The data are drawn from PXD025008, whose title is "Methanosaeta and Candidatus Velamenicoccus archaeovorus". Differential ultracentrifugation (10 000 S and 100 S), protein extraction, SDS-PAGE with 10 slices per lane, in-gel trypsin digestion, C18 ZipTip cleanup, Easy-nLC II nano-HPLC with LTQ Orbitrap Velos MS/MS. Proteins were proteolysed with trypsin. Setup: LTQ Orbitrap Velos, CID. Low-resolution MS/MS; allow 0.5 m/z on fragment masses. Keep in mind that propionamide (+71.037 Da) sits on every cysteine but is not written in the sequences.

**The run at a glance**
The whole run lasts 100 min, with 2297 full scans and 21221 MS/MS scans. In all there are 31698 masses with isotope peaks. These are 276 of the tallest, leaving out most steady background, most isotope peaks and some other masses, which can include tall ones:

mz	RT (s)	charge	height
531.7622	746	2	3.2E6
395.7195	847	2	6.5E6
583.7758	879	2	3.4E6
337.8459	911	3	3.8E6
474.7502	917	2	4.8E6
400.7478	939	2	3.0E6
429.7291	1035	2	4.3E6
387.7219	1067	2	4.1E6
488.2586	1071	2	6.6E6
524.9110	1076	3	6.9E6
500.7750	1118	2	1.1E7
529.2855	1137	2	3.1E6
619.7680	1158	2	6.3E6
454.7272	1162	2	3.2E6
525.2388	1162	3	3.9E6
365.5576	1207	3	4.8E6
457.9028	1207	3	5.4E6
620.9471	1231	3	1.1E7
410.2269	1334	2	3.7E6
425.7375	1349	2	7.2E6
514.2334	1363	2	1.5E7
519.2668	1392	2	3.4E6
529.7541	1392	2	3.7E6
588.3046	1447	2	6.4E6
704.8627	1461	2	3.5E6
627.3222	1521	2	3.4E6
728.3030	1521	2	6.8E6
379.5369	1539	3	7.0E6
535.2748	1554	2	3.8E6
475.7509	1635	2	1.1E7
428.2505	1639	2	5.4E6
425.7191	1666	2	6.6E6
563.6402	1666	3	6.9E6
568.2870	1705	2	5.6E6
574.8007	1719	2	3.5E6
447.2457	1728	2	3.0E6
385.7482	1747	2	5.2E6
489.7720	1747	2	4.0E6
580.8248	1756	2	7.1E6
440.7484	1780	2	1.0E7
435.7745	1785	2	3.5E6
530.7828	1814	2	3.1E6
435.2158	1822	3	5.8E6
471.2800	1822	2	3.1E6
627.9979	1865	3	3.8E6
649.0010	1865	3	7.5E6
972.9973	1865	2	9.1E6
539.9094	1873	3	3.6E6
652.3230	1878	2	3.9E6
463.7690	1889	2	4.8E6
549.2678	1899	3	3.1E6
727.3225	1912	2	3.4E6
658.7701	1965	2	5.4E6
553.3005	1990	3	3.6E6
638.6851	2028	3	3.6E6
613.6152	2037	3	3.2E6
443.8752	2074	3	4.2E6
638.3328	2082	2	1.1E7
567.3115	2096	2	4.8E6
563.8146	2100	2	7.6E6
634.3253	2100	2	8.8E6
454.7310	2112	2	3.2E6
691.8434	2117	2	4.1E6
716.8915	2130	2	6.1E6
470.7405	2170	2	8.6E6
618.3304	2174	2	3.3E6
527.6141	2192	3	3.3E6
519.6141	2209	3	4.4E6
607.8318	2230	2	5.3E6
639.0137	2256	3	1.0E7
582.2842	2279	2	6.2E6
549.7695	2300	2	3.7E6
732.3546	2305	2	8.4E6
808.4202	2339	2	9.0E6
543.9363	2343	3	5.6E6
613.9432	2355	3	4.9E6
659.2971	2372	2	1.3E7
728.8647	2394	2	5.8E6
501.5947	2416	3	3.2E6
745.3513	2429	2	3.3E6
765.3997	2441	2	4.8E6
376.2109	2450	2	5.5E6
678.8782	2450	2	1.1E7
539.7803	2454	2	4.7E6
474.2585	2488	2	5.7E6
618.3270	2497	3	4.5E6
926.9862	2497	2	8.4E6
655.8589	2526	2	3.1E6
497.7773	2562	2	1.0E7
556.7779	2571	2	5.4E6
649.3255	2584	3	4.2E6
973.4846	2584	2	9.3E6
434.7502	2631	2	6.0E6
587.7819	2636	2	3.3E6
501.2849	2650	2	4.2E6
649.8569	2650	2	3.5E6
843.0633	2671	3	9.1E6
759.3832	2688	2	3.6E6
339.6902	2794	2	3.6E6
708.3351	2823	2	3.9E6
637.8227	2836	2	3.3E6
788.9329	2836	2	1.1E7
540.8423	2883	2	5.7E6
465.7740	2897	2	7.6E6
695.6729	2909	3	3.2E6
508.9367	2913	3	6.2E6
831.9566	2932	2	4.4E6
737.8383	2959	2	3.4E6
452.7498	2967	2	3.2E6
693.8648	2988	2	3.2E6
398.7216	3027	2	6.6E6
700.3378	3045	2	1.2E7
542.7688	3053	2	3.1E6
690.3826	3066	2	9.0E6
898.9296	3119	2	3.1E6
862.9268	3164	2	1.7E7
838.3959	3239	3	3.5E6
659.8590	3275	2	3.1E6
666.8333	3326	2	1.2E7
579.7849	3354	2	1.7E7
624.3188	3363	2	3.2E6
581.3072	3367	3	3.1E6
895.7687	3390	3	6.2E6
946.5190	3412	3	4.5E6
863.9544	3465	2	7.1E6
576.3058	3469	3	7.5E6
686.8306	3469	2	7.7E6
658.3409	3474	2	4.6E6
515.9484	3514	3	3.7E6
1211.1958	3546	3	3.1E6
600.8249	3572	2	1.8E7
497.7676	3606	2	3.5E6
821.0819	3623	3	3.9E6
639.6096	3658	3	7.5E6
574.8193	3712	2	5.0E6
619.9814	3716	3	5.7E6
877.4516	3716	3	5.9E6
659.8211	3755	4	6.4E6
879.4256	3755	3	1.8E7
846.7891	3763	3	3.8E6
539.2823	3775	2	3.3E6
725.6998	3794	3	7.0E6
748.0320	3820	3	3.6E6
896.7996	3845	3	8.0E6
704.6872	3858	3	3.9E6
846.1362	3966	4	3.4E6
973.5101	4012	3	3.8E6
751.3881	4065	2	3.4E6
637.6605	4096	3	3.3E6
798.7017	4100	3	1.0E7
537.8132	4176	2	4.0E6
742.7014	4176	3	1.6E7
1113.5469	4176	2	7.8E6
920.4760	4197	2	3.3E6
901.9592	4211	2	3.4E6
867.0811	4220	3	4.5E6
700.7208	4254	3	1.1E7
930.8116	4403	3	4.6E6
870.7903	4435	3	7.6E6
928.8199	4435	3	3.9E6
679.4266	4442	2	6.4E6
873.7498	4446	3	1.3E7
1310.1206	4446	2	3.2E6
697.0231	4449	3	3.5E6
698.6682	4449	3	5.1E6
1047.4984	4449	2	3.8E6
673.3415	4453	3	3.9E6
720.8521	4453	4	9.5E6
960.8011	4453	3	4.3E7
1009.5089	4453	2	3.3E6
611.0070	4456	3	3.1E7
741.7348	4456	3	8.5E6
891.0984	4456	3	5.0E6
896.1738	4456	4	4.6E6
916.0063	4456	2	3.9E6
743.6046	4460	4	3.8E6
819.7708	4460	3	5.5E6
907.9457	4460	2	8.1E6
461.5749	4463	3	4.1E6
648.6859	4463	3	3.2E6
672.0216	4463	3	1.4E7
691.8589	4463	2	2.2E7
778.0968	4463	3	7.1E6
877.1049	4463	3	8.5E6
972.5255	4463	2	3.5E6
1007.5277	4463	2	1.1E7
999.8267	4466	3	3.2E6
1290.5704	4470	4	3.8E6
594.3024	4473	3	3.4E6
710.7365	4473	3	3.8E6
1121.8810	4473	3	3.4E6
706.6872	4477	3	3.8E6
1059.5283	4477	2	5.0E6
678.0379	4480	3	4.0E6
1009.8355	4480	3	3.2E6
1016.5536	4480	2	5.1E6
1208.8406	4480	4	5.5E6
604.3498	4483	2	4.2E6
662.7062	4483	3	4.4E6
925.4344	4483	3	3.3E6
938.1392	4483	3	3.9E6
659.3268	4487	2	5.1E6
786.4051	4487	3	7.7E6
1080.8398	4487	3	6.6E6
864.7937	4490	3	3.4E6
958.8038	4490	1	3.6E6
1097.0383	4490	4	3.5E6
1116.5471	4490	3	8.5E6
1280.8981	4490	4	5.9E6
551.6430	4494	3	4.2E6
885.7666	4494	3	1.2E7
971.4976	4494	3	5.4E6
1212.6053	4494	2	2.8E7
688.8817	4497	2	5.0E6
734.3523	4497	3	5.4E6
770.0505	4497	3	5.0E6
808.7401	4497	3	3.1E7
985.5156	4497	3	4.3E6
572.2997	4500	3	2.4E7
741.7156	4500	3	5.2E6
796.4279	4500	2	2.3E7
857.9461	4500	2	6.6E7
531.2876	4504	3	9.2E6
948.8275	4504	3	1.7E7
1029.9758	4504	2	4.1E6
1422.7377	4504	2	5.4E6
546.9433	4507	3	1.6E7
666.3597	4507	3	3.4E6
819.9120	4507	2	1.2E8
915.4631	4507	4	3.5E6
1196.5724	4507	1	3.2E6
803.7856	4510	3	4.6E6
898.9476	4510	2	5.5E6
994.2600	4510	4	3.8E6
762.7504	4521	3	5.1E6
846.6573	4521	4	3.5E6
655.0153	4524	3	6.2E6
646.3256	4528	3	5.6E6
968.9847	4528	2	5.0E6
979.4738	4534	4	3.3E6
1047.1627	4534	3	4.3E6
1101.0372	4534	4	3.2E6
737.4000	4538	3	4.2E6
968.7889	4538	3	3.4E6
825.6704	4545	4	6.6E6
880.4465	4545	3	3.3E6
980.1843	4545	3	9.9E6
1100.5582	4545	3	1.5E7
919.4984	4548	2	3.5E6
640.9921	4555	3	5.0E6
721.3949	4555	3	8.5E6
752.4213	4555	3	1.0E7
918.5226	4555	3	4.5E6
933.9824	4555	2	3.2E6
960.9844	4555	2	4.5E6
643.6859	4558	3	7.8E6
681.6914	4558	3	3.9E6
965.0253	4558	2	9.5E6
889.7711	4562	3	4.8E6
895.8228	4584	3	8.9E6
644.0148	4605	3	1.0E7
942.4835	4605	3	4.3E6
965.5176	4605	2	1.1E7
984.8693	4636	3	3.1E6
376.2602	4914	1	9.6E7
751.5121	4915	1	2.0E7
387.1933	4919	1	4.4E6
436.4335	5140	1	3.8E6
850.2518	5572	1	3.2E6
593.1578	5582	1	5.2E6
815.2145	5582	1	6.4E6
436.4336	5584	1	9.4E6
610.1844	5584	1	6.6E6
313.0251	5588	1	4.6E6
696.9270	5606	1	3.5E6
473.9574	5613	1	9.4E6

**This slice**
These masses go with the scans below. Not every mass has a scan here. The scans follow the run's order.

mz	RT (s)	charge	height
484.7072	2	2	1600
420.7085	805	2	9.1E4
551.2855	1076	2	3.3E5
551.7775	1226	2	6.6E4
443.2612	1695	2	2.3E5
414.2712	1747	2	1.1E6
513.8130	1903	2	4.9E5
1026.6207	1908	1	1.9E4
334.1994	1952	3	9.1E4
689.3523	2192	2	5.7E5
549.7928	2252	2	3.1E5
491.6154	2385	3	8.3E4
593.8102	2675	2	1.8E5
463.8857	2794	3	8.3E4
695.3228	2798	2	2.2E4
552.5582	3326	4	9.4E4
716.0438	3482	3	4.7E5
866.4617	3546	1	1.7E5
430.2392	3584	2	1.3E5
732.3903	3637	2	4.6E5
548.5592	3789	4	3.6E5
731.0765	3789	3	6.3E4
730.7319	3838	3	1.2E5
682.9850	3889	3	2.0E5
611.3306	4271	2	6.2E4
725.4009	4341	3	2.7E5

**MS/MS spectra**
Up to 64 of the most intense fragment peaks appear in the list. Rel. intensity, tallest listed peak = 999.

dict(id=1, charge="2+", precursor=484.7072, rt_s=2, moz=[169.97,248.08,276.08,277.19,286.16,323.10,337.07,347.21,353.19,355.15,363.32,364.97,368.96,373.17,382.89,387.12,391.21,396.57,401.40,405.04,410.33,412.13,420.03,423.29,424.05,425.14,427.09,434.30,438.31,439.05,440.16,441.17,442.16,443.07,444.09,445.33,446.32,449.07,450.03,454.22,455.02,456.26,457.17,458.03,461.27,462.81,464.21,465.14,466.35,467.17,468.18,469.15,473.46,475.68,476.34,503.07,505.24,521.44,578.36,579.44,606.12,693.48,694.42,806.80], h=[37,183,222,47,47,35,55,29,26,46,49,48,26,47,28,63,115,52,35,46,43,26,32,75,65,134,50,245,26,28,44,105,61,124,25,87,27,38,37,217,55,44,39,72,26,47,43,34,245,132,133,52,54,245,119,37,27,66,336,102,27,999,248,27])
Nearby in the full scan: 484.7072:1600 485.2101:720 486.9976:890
Best match: TCDGGTTSR, probability 0.99
Peak assignments: 248.08 [a2], 276.08 [b2], 373.17 [b3-H2O], 391.21 [b3], 434.30 [y8++], 475.68 [prec-H2O++], 505.24 [b5], 521.44 [y5], 578.36 [y6], 579.44 [y6 M+1], 693.48 [y7], 694.42 [y7 M+1]

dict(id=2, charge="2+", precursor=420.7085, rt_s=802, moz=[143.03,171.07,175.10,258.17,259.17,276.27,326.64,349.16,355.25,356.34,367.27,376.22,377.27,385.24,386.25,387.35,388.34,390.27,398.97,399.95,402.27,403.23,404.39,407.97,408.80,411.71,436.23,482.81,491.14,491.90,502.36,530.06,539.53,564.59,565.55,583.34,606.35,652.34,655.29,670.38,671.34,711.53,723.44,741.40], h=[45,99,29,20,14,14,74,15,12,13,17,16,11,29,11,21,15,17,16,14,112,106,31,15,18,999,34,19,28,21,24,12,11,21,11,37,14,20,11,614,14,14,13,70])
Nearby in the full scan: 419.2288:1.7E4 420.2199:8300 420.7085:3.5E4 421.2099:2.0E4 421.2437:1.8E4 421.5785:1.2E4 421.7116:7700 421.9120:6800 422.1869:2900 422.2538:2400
Best match: VASFSSDK, probability 0.99
Peak assignments: 143.03 [a2], 171.07 [b2], 326.64 [y6-H2O++], 387.35 [b4-H2O], 411.71 [prec-H2O++], 436.23 [y4], 583.34 [y5], 652.34 [y6-H2O], 670.38 [y6], 671.34 [y6 M+1], 741.40 [y7]

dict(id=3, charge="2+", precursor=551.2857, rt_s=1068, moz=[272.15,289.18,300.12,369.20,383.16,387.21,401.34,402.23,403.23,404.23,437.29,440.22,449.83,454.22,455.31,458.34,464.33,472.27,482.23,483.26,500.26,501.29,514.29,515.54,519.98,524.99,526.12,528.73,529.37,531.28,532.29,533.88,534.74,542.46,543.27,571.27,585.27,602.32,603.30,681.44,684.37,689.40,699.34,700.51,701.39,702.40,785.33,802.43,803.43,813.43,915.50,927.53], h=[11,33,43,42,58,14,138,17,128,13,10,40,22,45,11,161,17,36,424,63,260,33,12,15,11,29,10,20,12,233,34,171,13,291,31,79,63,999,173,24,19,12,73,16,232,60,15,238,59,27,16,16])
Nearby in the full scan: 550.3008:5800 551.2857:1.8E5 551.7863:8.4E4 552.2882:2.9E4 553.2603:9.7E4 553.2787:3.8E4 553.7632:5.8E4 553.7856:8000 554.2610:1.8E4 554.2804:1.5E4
Best match: ADITVAQNNR, probability 0.99
Peak assignments: 289.18 [y2], 300.12 [b3], 383.16 [b4-H2O], 401.34 [b4], 402.23 [b4 M+1], 403.23 [y3], 404.23 [y3 M+1], 458.34 [y8++], 472.27 [a5], 482.23 [b5-H2O], 500.26 [b5], 501.29 [b5 M+1], 531.28 [y4], 532.29 [y4 M+1], 542.46 [prec-H2O++], 571.27 [b6], 585.27 [y5-NH3], 602.32 [y5], 603.30 [y5 M+1], 681.44 [b7-H2O], 699.34 [b7], 700.51 [b7 M+1], 701.39 [y6], 702.40 [y6 M+1], 802.43 [y7], 803.43 [y7 M+1], 813.43 [b8]

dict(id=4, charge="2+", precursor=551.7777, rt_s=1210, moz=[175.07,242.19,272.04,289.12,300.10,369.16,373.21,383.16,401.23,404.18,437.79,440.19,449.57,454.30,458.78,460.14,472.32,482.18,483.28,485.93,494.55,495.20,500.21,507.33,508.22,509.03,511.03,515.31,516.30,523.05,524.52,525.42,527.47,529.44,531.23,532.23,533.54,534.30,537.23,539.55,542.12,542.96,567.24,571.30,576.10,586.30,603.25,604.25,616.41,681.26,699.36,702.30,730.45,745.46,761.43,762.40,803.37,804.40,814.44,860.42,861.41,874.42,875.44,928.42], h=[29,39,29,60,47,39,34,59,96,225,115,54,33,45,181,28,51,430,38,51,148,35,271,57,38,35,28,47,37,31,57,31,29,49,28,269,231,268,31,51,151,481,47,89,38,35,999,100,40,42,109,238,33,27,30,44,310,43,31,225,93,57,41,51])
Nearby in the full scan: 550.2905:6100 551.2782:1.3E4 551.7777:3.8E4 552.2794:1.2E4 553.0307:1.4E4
Compared with scan 3, this peptide measures about 0.98 Da heavier. Recurring here: that scan's b3, b4, b5, b6, b7, y2 and y8++.
Best match: ADITVAQN(deam)NR, probability 0.95
Peak assignments: 175.07 [y1], 289.12 [y2], 300.10 [b3], 373.21 [a4], 383.16 [b4-H2O], 401.23 [b4], 404.18 [y3], 458.78 [y8++], 482.18 [b5-H2O], 483.28 [b5-H2O M+1], 500.21 [b5], 532.23 [y4], 542.96 [prec-H2O++], 571.30 [b6], 586.30 [y5-NH3], 603.25 [y5], 604.25 [y5 M+1], 681.26 [b7-H2O], 699.36 [b7], 702.30 [y6], 803.37 [y7], 804.40 [y7 M+1], 814.44 [b8], 928.42 [b9]

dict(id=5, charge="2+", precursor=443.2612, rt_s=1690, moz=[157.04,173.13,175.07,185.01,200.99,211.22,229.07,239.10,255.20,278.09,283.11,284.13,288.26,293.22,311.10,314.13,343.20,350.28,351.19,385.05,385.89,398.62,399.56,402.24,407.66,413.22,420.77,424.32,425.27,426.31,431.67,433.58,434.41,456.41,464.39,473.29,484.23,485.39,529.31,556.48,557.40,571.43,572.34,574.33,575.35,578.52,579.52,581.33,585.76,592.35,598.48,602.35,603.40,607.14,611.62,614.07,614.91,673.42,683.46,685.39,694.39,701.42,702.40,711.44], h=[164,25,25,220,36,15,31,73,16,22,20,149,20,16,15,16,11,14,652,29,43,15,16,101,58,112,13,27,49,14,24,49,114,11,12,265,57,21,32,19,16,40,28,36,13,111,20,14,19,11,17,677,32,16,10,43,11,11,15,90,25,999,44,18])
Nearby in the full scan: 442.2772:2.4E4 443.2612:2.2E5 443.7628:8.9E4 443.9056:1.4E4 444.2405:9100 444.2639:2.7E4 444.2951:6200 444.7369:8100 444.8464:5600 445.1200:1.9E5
Best match: ALVEANLR, probability 0.99
Peak assignments: 157.04 [a2 or y1-H2O], 175.07 [y1], 185.01 [b2], 284.13 [b3], 351.19 [y6++], 402.24 [y3], 413.22 [b4], 434.41 [prec-H2O++], 473.29 [y4], 484.23 [b5], 485.39 [b5 M+1], 602.35 [y5], 603.40 [y5 M+1], 694.39 [b7-NH3], 701.42 [y6], 702.40 [y6 M+1]

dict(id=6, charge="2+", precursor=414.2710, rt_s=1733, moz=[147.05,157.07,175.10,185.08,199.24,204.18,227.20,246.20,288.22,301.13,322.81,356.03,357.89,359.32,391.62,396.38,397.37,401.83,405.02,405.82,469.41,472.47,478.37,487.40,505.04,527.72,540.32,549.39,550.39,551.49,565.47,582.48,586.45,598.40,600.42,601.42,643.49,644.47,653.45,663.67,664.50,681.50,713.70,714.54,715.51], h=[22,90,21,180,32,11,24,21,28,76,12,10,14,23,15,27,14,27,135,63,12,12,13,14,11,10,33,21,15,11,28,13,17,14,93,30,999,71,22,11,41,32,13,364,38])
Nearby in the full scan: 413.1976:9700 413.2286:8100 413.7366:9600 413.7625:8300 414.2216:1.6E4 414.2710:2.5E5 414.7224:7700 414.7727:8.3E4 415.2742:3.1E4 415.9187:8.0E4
Best match: IAGNILVK, probability 0.99
Peak assignments: 147.05 [y1], 157.07 [a2], 185.08 [b2], 246.20 [y2], 359.32 [y3], 405.02 [prec-H2O++], 565.47 [b6-NH3], 643.49 [y6], 644.47 [y6 M+1], 653.45 [a7], 664.50 [b7-NH3], 681.50 [b7], 714.54 [y7], 715.51 [y7 M+1]

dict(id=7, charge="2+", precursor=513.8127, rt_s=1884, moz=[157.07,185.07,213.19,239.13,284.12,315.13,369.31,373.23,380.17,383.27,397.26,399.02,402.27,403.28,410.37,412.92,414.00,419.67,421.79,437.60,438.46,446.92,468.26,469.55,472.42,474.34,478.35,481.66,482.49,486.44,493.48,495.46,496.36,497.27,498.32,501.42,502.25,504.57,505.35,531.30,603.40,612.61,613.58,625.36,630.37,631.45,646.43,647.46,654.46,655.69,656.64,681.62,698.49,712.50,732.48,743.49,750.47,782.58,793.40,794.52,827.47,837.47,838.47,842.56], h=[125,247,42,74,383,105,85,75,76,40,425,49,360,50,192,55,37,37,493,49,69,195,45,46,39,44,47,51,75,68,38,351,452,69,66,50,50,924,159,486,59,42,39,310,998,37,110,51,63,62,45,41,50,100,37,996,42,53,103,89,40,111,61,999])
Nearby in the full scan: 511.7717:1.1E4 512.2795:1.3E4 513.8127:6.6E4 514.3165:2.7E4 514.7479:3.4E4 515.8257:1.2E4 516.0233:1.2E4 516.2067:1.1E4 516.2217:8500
Best match: AIVIVESPAK, probability 0.99
Peak assignments: 157.07 [a2], 185.07 [b2], 284.12 [b3], 315.13 [y3], 369.31 [a4], 397.26 [b4], 402.27 [y4], 403.28 [y4 M+1], 421.79 [y8++], 496.36 [b5], 497.27 [b5 M+1], 504.57 [prec-H2O++], 531.30 [y5], 625.36 [b6], 630.37 [y6], 631.45 [y6 M+1], 712.50 [b7], 743.49 [y7], 842.56 [y8]

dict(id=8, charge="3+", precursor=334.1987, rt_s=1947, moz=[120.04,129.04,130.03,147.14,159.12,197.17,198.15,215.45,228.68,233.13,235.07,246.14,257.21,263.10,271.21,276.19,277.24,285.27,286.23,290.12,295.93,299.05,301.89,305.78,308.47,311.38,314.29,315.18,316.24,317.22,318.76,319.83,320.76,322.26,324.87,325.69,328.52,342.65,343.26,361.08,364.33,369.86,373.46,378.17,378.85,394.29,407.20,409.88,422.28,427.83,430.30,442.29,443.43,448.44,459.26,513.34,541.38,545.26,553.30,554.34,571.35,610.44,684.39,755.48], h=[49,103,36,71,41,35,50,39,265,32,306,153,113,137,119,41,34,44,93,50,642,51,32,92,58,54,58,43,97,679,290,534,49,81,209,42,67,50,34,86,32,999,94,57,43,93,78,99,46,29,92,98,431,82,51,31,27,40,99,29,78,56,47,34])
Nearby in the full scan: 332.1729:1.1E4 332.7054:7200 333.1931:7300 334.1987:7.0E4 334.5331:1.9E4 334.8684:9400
Best match: unknown

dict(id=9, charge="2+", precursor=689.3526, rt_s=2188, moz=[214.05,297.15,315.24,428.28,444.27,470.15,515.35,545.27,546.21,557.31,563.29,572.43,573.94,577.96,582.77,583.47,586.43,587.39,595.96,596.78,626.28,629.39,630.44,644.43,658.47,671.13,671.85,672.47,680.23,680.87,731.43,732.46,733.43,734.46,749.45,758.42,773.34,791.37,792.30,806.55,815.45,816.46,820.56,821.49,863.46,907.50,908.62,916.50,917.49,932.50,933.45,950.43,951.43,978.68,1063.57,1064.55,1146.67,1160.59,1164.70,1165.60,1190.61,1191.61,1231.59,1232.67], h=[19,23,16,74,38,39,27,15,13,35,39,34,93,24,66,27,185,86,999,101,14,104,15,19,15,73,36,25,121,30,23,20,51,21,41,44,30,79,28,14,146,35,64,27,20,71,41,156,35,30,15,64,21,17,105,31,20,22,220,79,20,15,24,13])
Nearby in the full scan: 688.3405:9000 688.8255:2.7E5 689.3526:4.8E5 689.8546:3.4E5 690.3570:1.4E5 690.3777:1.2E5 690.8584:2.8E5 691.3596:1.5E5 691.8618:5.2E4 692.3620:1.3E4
Best match: NVTFTGEGGSPLAK, probability 0.99
Peak assignments: 297.15 [b3-H2O], 428.28 [y4], 444.27 [b4-H2O], 515.35 [y5], 545.27 [b5-H2O], 563.29 [b5], 572.43 [y6], 573.94 [y12-H2O++], 582.77 [y12++], 629.39 [y7], 630.44 [y7 M+1], 680.23 [prec-H2O++], 731.43 [b7-H2O], 749.45 [b7], 758.42 [y8], 815.45 [y9], 816.46 [y9 M+1], 863.46 [b9], 916.50 [y10], 917.49 [y10 M+1], 932.50 [b10-H2O], 950.43 [b10], 951.43 [b10 M+1], 1063.57 [y11], 1064.55 [y11 M+1], 1146.67 [y12-H2O], 1160.59 [b12], 1164.70 [y12], 1165.60 [y12 M+1], 1231.59 [b13], 1232.67 [b13 M+1]

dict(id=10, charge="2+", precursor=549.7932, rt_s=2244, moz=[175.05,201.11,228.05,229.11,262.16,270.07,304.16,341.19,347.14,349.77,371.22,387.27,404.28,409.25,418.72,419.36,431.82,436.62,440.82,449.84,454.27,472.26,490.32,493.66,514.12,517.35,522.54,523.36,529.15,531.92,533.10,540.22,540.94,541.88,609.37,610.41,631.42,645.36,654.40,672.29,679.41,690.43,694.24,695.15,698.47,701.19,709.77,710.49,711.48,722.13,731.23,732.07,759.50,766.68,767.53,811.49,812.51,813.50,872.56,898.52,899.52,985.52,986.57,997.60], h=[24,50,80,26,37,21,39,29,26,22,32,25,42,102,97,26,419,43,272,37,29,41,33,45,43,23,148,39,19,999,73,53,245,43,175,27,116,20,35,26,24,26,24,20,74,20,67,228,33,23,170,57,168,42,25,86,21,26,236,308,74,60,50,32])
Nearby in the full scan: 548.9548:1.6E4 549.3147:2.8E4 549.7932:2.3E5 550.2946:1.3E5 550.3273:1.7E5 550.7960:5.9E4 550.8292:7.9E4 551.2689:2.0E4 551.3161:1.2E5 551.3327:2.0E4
Best match: LSSTTSLFSR, probability 0.99
Peak assignments: 201.11 [b2], 262.16 [y2], 371.22 [b4-H2O], 409.25 [y3], 440.82 [y8-H2O++], 472.26 [b5-H2O], 490.32 [b5], 522.54 [y4], 523.36 [y4 M+1], 540.94 [prec-H2O++], 609.37 [y5], 610.41 [y5 M+1], 690.43 [b7], 710.49 [y6], 711.48 [y6 M+1], 811.49 [y7], 812.51 [y7 M+1], 898.52 [y8], 899.52 [y8 M+1], 985.52 [y9]

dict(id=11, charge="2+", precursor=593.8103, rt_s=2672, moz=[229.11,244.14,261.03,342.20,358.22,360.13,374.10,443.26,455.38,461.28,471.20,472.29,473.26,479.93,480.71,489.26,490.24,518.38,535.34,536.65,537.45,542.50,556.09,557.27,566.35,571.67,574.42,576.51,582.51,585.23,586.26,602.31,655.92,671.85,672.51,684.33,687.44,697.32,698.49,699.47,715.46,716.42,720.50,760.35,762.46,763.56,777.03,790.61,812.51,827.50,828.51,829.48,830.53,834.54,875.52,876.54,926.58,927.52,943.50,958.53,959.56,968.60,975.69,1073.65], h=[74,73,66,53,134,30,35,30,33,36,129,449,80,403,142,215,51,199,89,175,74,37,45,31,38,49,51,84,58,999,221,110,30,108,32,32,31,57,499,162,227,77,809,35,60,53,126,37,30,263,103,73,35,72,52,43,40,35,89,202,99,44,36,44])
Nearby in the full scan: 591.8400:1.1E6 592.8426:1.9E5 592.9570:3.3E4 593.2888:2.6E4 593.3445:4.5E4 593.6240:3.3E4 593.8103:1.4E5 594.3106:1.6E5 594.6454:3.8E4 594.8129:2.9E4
Best match: LDMELINNPK, probability 0.99
Peak assignments: 229.11 [b2], 244.14 [y2], 342.20 [b3-H2O], 358.22 [y3], 360.13 [b3], 461.28 [a4], 471.20 [b4-H2O], 472.29 [y4], 473.26 [y4 M+1], 479.93 [y8++], 489.26 [b4], 490.24 [b4 M+1], 602.31 [b5], 687.44 [a6], 697.32 [b6-H2O], 698.49 [y6], 699.47 [y6 M+1], 715.46 [b6], 716.42 [b6 M+1], 812.51 [b7-NH3], 827.50 [y7], 828.51 [y7 M+1], 829.48 [b7], 830.53 [b7 M+1], 943.50 [b8], 958.53 [y8], 959.56 [y8 M+1], 1073.65 [y9]

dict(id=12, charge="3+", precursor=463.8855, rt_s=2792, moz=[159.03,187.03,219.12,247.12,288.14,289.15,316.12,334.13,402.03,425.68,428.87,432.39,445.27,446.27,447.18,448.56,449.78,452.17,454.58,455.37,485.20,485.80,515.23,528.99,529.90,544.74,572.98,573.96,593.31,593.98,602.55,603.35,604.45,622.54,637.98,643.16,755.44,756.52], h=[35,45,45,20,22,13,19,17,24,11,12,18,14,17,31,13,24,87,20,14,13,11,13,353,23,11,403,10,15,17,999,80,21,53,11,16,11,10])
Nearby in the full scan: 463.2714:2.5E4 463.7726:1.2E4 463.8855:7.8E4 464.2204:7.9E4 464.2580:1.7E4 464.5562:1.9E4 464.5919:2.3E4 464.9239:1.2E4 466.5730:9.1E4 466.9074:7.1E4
Best match: DAFSEAEWVAHK, probability 0.90
Peak assignments: 187.03 [b2], 402.03 [y10+++], 528.99 [y9++], 602.55 [y10++]

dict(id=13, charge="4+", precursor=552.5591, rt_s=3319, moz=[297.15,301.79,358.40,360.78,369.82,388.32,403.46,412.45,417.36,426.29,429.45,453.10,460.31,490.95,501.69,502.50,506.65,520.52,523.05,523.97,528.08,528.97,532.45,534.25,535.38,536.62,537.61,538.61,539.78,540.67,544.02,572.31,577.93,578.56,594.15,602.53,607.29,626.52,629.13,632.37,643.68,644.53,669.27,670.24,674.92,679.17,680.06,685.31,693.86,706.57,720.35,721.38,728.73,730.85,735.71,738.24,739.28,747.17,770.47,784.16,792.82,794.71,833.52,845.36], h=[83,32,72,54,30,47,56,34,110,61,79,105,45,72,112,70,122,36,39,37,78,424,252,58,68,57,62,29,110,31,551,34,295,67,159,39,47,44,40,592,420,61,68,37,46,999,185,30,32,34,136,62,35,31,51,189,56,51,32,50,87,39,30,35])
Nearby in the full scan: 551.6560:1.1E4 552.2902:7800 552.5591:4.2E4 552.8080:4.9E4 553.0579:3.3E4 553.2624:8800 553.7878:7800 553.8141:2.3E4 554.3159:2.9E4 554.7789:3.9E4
Best match: QGQYM(ox)NLAVLKDDLTLIKK, probability 0.99
Peak assignments: 297.15 [b3-NH3], 388.32 [y3], 453.10 [y12+++], 528.97 [y14+++], 577.93 [y15+++], 594.15 [y10++], 602.53 [y5], 643.68 [y11++], 679.17 [y12++], 720.35 [b6-H2O], 721.38 [b6-H2O M+1], 738.24 [b6], 739.28 [b6 M+1], 792.82 [y14++]

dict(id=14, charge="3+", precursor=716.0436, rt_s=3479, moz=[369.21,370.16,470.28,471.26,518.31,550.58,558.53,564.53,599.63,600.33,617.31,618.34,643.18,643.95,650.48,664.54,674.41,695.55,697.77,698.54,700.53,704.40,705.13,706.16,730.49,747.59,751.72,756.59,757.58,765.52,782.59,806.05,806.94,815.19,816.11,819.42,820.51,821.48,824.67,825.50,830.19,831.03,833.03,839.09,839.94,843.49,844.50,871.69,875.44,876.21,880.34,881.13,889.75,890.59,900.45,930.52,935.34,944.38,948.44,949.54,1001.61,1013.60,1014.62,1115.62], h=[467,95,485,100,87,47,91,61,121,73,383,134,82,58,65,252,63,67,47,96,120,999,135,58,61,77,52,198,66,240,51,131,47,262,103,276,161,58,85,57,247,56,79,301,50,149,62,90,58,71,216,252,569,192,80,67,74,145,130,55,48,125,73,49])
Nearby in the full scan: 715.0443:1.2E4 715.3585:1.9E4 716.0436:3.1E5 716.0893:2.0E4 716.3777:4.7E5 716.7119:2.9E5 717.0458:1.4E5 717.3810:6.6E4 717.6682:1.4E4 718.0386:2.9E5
Best match: IKEFPDIGINAETTFTPPR, probability 0.99
Peak assignments: 369.21 [y3], 370.16 [y3 M+1], 470.28 [y4], 471.26 [y4 M+1], 518.31 [b4], 564.53 [b10++], 617.31 [y5], 618.34 [y5 M+1], 664.54 [b12++], 730.49 [b6], 756.59 [b14-H2O++], 765.52 [b14++], 806.05 [y15-H2O++], 815.19 [y15++], 819.42 [y7], 820.51 [y7 M+1], 839.09 [b15++], 843.49 [b7], 844.50 [b7 M+1], 889.75 [b16++], 900.45 [b8], 930.52 [y8-H2O], 948.44 [y8], 949.54 [y8 M+1], 1013.60 [b9], 1014.62 [b9 M+1]

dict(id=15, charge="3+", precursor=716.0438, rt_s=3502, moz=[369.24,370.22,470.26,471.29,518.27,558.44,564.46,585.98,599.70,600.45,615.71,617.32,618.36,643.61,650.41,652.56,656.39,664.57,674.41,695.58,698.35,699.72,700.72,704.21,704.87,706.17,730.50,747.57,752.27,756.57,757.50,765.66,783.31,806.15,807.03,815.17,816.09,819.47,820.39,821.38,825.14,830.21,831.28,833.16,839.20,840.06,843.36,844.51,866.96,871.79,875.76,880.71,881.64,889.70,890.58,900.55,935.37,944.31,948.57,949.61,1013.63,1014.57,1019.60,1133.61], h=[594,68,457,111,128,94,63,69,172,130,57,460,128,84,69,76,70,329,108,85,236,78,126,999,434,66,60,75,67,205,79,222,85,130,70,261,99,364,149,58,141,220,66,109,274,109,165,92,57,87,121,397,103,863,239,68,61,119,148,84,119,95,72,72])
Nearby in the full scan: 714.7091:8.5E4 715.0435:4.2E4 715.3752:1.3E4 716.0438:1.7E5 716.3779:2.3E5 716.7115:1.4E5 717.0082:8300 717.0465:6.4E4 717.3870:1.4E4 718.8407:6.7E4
Same precursor as scan 14 and at about the same time. Recurring here: scan 14's b15++, b16++, y3, y4, y5, y7, y8 and y15++.
Best match: IKEFPDIGINAETTFTPPR, probability 0.99
Peak assignments: 369.24 [y3], 370.22 [y3 M+1], 470.26 [y4], 471.29 [y4 M+1], 518.27 [b4], 558.44 [y10-H2O++], 564.46 [b10++], 599.70 [b11++], 617.32 [y5], 618.36 [y5 M+1], 652.56 [y12++], 664.57 [b12++], 730.50 [b6], 756.57 [b14-H2O++], 765.66 [b14++], 815.17 [y15++], 819.47 [y7], 820.39 [y7 M+1], 839.20 [b15++], 843.36 [b7], 844.51 [b7 M+1], 880.71 [b16-H2O++], 889.70 [b16++], 900.55 [b8], 948.57 [y8], 949.61 [y8 M+1], 1013.63 [b9], 1014.57 [b9 M+1], 1019.60 [y9], 1133.61 [y10]

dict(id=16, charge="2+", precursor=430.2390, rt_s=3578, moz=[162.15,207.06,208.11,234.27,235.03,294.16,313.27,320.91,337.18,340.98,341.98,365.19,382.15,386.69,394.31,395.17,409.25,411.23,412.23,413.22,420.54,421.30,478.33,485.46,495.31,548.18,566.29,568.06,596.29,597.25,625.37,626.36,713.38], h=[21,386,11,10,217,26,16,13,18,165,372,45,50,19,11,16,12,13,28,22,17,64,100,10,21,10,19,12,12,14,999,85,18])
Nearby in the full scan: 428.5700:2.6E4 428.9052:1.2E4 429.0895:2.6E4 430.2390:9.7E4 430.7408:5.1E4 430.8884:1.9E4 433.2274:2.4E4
Best match: SFFLAFK, probability 0.99
Peak assignments: 207.06 [a2], 235.03 [b2], 294.16 [y2], 365.19 [y3], 382.15 [b3], 421.30 [prec-H2O++], 478.33 [y4], 495.31 [b4], 625.37 [y5], 626.36 [y5 M+1]

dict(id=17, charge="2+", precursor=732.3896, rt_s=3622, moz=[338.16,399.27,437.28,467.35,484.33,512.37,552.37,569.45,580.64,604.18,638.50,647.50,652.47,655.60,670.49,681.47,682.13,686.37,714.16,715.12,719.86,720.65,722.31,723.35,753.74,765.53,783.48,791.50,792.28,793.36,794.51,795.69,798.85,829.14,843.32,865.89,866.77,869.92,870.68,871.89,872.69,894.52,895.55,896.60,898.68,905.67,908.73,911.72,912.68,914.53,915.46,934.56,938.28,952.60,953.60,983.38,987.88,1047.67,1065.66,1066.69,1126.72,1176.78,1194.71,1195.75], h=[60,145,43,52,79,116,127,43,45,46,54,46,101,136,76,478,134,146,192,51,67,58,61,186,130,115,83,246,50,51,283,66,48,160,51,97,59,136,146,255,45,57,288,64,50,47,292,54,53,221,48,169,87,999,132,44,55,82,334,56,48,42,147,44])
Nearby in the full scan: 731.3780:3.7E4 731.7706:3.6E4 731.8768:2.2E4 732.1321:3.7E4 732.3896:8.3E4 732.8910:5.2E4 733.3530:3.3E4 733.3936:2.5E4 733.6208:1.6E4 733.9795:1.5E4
Best match: IGVELGTLEDVYR, probability 0.99
Peak assignments: 338.16 [y2], 399.27 [b4], 437.28 [y3], 484.33 [a5], 512.37 [b5], 552.37 [y4], 569.45 [b6], 647.50 [y11++], 652.47 [b7-H2O], 670.49 [b7], 681.47 [y5], 723.35 [prec-H2O++], 765.53 [b8-H2O], 783.48 [b8], 794.51 [y6], 795.69 [y6 M+1], 894.52 [b9-H2O], 895.55 [y7], 896.60 [y7 M+1], 934.56 [y8-H2O], 952.60 [y8], 953.60 [y8 M+1], 1047.67 [y9-H2O], 1065.66 [y9], 1066.69 [y9 M+1], 1126.72 [b11], 1176.78 [y10-H2O], 1194.71 [y10], 1195.75 [y10 M+1]

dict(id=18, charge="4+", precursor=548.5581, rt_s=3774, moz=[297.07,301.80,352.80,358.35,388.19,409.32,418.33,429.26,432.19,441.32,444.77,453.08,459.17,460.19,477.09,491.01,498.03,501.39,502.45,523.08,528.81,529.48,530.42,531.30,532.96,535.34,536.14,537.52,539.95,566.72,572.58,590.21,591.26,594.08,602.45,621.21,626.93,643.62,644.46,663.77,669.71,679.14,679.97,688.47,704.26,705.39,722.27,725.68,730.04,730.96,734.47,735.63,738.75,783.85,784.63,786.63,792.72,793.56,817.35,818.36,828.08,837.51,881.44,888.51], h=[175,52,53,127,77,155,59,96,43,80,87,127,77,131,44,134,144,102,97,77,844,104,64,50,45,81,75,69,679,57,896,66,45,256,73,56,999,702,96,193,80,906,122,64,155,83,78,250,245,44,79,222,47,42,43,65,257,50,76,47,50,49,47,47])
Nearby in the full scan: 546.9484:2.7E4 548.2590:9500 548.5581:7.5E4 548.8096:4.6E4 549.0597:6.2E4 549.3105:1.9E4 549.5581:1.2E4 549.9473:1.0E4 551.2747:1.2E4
Relative to scan 13, the neutral mass is about 16.00 Da lighter. Recurring here: that scan's y3, y5, y10++, y11++, y12++, y12+++, y14++ and y14+++. Moved by the same mass, divided by the ion's charge: that scan's b6 to 722.27, y15+++ to 572.58.
Best match: QGQYMNLAVLKDDLTLIKK, probability 0.99
Peak assignments: 297.07 [b3-NH3], 358.35 [y6++], 388.19 [y3], 453.08 [y12+++], 459.17 [b4-H2O], 460.19 [b4-NH3], 477.09 [b4], 491.01 [y13+++], 501.39 [y4], 528.81 [y14+++], 537.52 [y9++], 572.58 [y15+++], 590.21 [b5-H2O], 594.08 [y10++], 602.45 [y5], 626.93 [y16+++], 643.62 [y11++], 679.14 [y12++], 704.26 [b6-H2O], 705.39 [b6-H2O M+1], 722.27 [b6], 730.04 [b13-H2O++], 735.63 [y13++], 792.72 [y14++], 817.35 [b7-H2O]

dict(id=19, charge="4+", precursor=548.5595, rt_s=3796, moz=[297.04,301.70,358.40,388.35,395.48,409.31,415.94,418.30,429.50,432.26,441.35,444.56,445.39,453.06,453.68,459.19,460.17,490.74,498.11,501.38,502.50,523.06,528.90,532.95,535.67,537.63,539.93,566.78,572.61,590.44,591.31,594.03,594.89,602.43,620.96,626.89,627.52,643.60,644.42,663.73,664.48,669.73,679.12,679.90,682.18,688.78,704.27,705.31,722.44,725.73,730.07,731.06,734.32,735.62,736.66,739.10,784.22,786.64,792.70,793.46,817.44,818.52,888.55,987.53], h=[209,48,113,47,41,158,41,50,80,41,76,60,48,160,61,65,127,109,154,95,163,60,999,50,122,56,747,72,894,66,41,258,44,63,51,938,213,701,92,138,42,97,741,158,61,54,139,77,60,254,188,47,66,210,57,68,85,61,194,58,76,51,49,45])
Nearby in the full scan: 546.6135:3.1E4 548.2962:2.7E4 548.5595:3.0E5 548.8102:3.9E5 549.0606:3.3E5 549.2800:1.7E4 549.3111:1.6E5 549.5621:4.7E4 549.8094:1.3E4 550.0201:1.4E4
Same precursor as scan 18 and at about the same time. Recurring here: that scan's y12++, y12+++, y13++, y13+++, y14++, y14+++, y15+++ and y16+++.
Best match: QGQYMNLAVLKDDLTLIKK, probability 0.99
Peak assignments: 297.04 [b3-NH3], 358.40 [y6++], 388.35 [y3], 453.06 [y12+++], 459.19 [b4-H2O], 460.17 [b4-NH3], 490.74 [y13+++], 501.38 [y4], 528.90 [y14+++], 572.61 [y15+++], 594.03 [y10++], 602.43 [y5], 626.89 [y16+++], 643.60 [y11++], 679.12 [y12++], 704.27 [b6-H2O], 722.44 [b6], 730.07 [b13-H2O++], 735.62 [y13++], 739.10 [b13++], 792.70 [y14++], 817.44 [b7-H2O], 818.52 [b7-H2O M+1]

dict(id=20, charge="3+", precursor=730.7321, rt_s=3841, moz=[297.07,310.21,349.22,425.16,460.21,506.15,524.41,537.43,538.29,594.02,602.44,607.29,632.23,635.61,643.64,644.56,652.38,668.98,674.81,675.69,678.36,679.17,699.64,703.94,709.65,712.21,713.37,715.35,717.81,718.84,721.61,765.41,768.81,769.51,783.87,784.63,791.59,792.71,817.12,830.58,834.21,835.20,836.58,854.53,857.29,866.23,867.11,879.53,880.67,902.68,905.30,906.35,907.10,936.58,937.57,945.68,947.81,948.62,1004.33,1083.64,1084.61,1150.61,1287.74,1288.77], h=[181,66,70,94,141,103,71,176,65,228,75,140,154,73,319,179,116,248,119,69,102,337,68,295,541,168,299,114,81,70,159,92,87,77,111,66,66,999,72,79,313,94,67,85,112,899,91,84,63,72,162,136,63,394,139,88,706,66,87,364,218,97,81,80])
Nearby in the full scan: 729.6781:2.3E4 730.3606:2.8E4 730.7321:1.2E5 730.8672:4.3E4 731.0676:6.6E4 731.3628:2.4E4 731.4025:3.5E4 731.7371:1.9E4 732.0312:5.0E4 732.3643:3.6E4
Compared with scan 13, this peptide measures about 17.03 Da lighter. The peaks in common include scan 13's y5, y10++, y11++, y12++ and y14++.
Best match: (pyro)-QGQYM(ox)NLAVLKDDLTLIKK, probability 0.99
Peak assignments: 297.07 [b3], 460.21 [b4], 537.43 [y9++], 594.02 [y10++], 602.44 [y5], 607.29 [b5], 632.23 [y16+++], 643.64 [y11++], 674.81 [y17+++], 679.17 [y12++], 715.35 [y6], 792.71 [y14++], 830.58 [y7], 834.21 [b7], 835.20 [b7 M+1], 836.58 [b15-H2O++], 866.23 [y15++], 905.30 [b8], 945.68 [y8], 947.81 [y16++], 1004.33 [b9]

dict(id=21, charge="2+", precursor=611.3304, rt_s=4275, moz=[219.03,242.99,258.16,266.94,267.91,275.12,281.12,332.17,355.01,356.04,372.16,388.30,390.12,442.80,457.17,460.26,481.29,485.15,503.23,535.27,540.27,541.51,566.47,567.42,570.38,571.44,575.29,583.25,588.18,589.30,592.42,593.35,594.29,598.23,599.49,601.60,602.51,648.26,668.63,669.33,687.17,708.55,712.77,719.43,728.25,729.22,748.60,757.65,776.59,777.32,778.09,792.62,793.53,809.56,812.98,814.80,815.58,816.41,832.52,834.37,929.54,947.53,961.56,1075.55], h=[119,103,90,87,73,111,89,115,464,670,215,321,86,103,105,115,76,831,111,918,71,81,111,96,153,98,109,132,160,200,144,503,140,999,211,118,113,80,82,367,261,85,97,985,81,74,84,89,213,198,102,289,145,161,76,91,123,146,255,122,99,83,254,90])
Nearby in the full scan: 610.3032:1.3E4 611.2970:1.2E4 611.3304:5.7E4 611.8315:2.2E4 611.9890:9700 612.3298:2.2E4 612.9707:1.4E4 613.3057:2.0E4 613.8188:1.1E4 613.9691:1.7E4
Best match: EMELIAFLQK, probability 0.99
Peak assignments: 242.99 [b2-H2O], 258.16 [y2-NH3], 275.12 [y2], 372.16 [b3-H2O], 388.30 [y3], 390.12 [b3], 481.29 [y8++], 485.15 [b4-H2O], 503.23 [b4], 535.27 [y4], 589.30 [y5-NH3], 598.23 [b5-H2O], 669.33 [b6-H2O], 719.43 [y6], 816.41 [b7-H2O], 832.52 [y7], 834.37 [b7], 929.54 [b8-H2O], 947.53 [b8], 961.56 [y8], 1075.55 [b9]

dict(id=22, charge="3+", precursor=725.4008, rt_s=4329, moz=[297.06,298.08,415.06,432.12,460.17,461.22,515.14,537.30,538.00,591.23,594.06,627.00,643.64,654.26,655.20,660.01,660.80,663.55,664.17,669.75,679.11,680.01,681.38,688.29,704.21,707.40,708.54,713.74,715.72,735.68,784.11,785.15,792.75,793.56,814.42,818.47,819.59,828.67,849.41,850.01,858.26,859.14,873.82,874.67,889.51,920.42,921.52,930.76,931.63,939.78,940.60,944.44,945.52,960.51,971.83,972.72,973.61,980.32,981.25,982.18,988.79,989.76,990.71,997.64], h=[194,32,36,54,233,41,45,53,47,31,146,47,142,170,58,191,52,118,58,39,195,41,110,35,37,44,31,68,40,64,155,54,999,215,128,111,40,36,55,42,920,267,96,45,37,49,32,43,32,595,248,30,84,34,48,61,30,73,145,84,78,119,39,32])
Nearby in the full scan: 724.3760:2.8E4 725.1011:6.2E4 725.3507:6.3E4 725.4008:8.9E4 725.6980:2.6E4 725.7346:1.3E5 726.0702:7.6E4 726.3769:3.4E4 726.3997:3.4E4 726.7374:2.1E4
Against scan 20, the neutral mass is about 15.99 Da lighter. Shared peaks include scan 20's b3, b4, y8, y9++, y10++, y11++, y12++ and y14++. Moved by the same mass, divided by the ion's charge: that scan's b5 to 591.23, b7 to 818.47, b8 to 889.51, y15++ to 858.26, y16++ to 939.78.
Best match: (pyro)-QGQYMNLAVLKDDLTLIKK, probability 0.99
Peak assignments: 297.06 [b3], 460.17 [b4], 461.22 [b4 M+1], 537.30 [y9++], 591.23 [b5], 594.06 [y10++], 643.64 [y11++], 679.11 [y12++], 792.75 [y14++], 818.47 [b7], 819.59 [b7 M+1], 858.26 [y15++], 889.51 [b8], 939.78 [y16++], 945.52 [y8]

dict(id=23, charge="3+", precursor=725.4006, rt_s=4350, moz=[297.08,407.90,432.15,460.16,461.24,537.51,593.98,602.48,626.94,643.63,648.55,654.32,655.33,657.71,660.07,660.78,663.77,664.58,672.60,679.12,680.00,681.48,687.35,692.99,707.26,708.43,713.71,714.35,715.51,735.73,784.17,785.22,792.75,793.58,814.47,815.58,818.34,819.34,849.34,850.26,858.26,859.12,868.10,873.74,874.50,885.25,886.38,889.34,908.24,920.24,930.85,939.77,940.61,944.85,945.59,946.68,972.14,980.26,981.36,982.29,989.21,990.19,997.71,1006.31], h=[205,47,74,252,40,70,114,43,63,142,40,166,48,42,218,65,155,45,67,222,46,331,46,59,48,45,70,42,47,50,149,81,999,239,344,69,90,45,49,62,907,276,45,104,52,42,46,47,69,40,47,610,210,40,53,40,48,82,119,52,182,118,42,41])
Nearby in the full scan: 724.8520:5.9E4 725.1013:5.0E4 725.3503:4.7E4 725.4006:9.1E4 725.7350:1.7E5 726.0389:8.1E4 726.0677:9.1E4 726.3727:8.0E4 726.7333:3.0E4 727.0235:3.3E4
The same precursor as scan 22 and at about the same time. Recurring here: that scan's y8, y9++, y10++, y11++, y12++, y14++, y15++ and y16++.
Best match: (pyro)-QGQYMNLAVLKDDLTLIKK, probability 0.99
Peak assignments: 297.08 [b3], 460.16 [b4], 461.24 [b4 M+1], 537.51 [y9++], 593.98 [y10++], 602.48 [y5], 643.63 [y11++], 679.12 [y12++], 715.51 [y6], 792.75 [y14++], 818.34 [b7], 819.34 [b7 M+1], 858.26 [y15++], 889.34 [b8], 939.77 [y16++], 945.59 [y8], 946.68 [y8 M+1]

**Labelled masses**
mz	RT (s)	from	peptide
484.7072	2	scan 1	TCDGGTTSR
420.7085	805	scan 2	VASFSSDK
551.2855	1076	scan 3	ADITVAQNNR
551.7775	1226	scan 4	ADITVAQN(deam)NR
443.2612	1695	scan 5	ALVEANLR
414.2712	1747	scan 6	IAGNILVK
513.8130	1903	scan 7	AIVIVESPAK
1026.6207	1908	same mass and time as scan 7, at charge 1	AIVIVESPAK
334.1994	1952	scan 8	not assigned
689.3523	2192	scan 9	NVTFTGEGGSPLAK
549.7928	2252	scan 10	LSSTTSLFSR
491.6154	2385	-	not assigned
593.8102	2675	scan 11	LDMELINNPK
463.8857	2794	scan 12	DAFSEAEWVAHK
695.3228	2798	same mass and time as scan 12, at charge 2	DAFSEAEWVAHK
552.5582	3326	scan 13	QGQYM(ox)NLAVLKDDLTLIKK
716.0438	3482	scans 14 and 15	IKEFPDIGINAETTFTPPR
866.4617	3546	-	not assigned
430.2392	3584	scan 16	SFFLAFK
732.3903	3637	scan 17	IGVELGTLEDVYR
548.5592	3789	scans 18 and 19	QGQYMNLAVLKDDLTLIKK
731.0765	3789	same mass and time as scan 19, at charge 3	QGQYMNLAVLKDDLTLIKK
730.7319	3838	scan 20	(pyro)-QGQYM(ox)NLAVLKDDLTLIKK
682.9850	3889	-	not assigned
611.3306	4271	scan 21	EMELIAFLQK
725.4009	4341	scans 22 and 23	(pyro)-QGQYMNLAVLKDDLTLIKK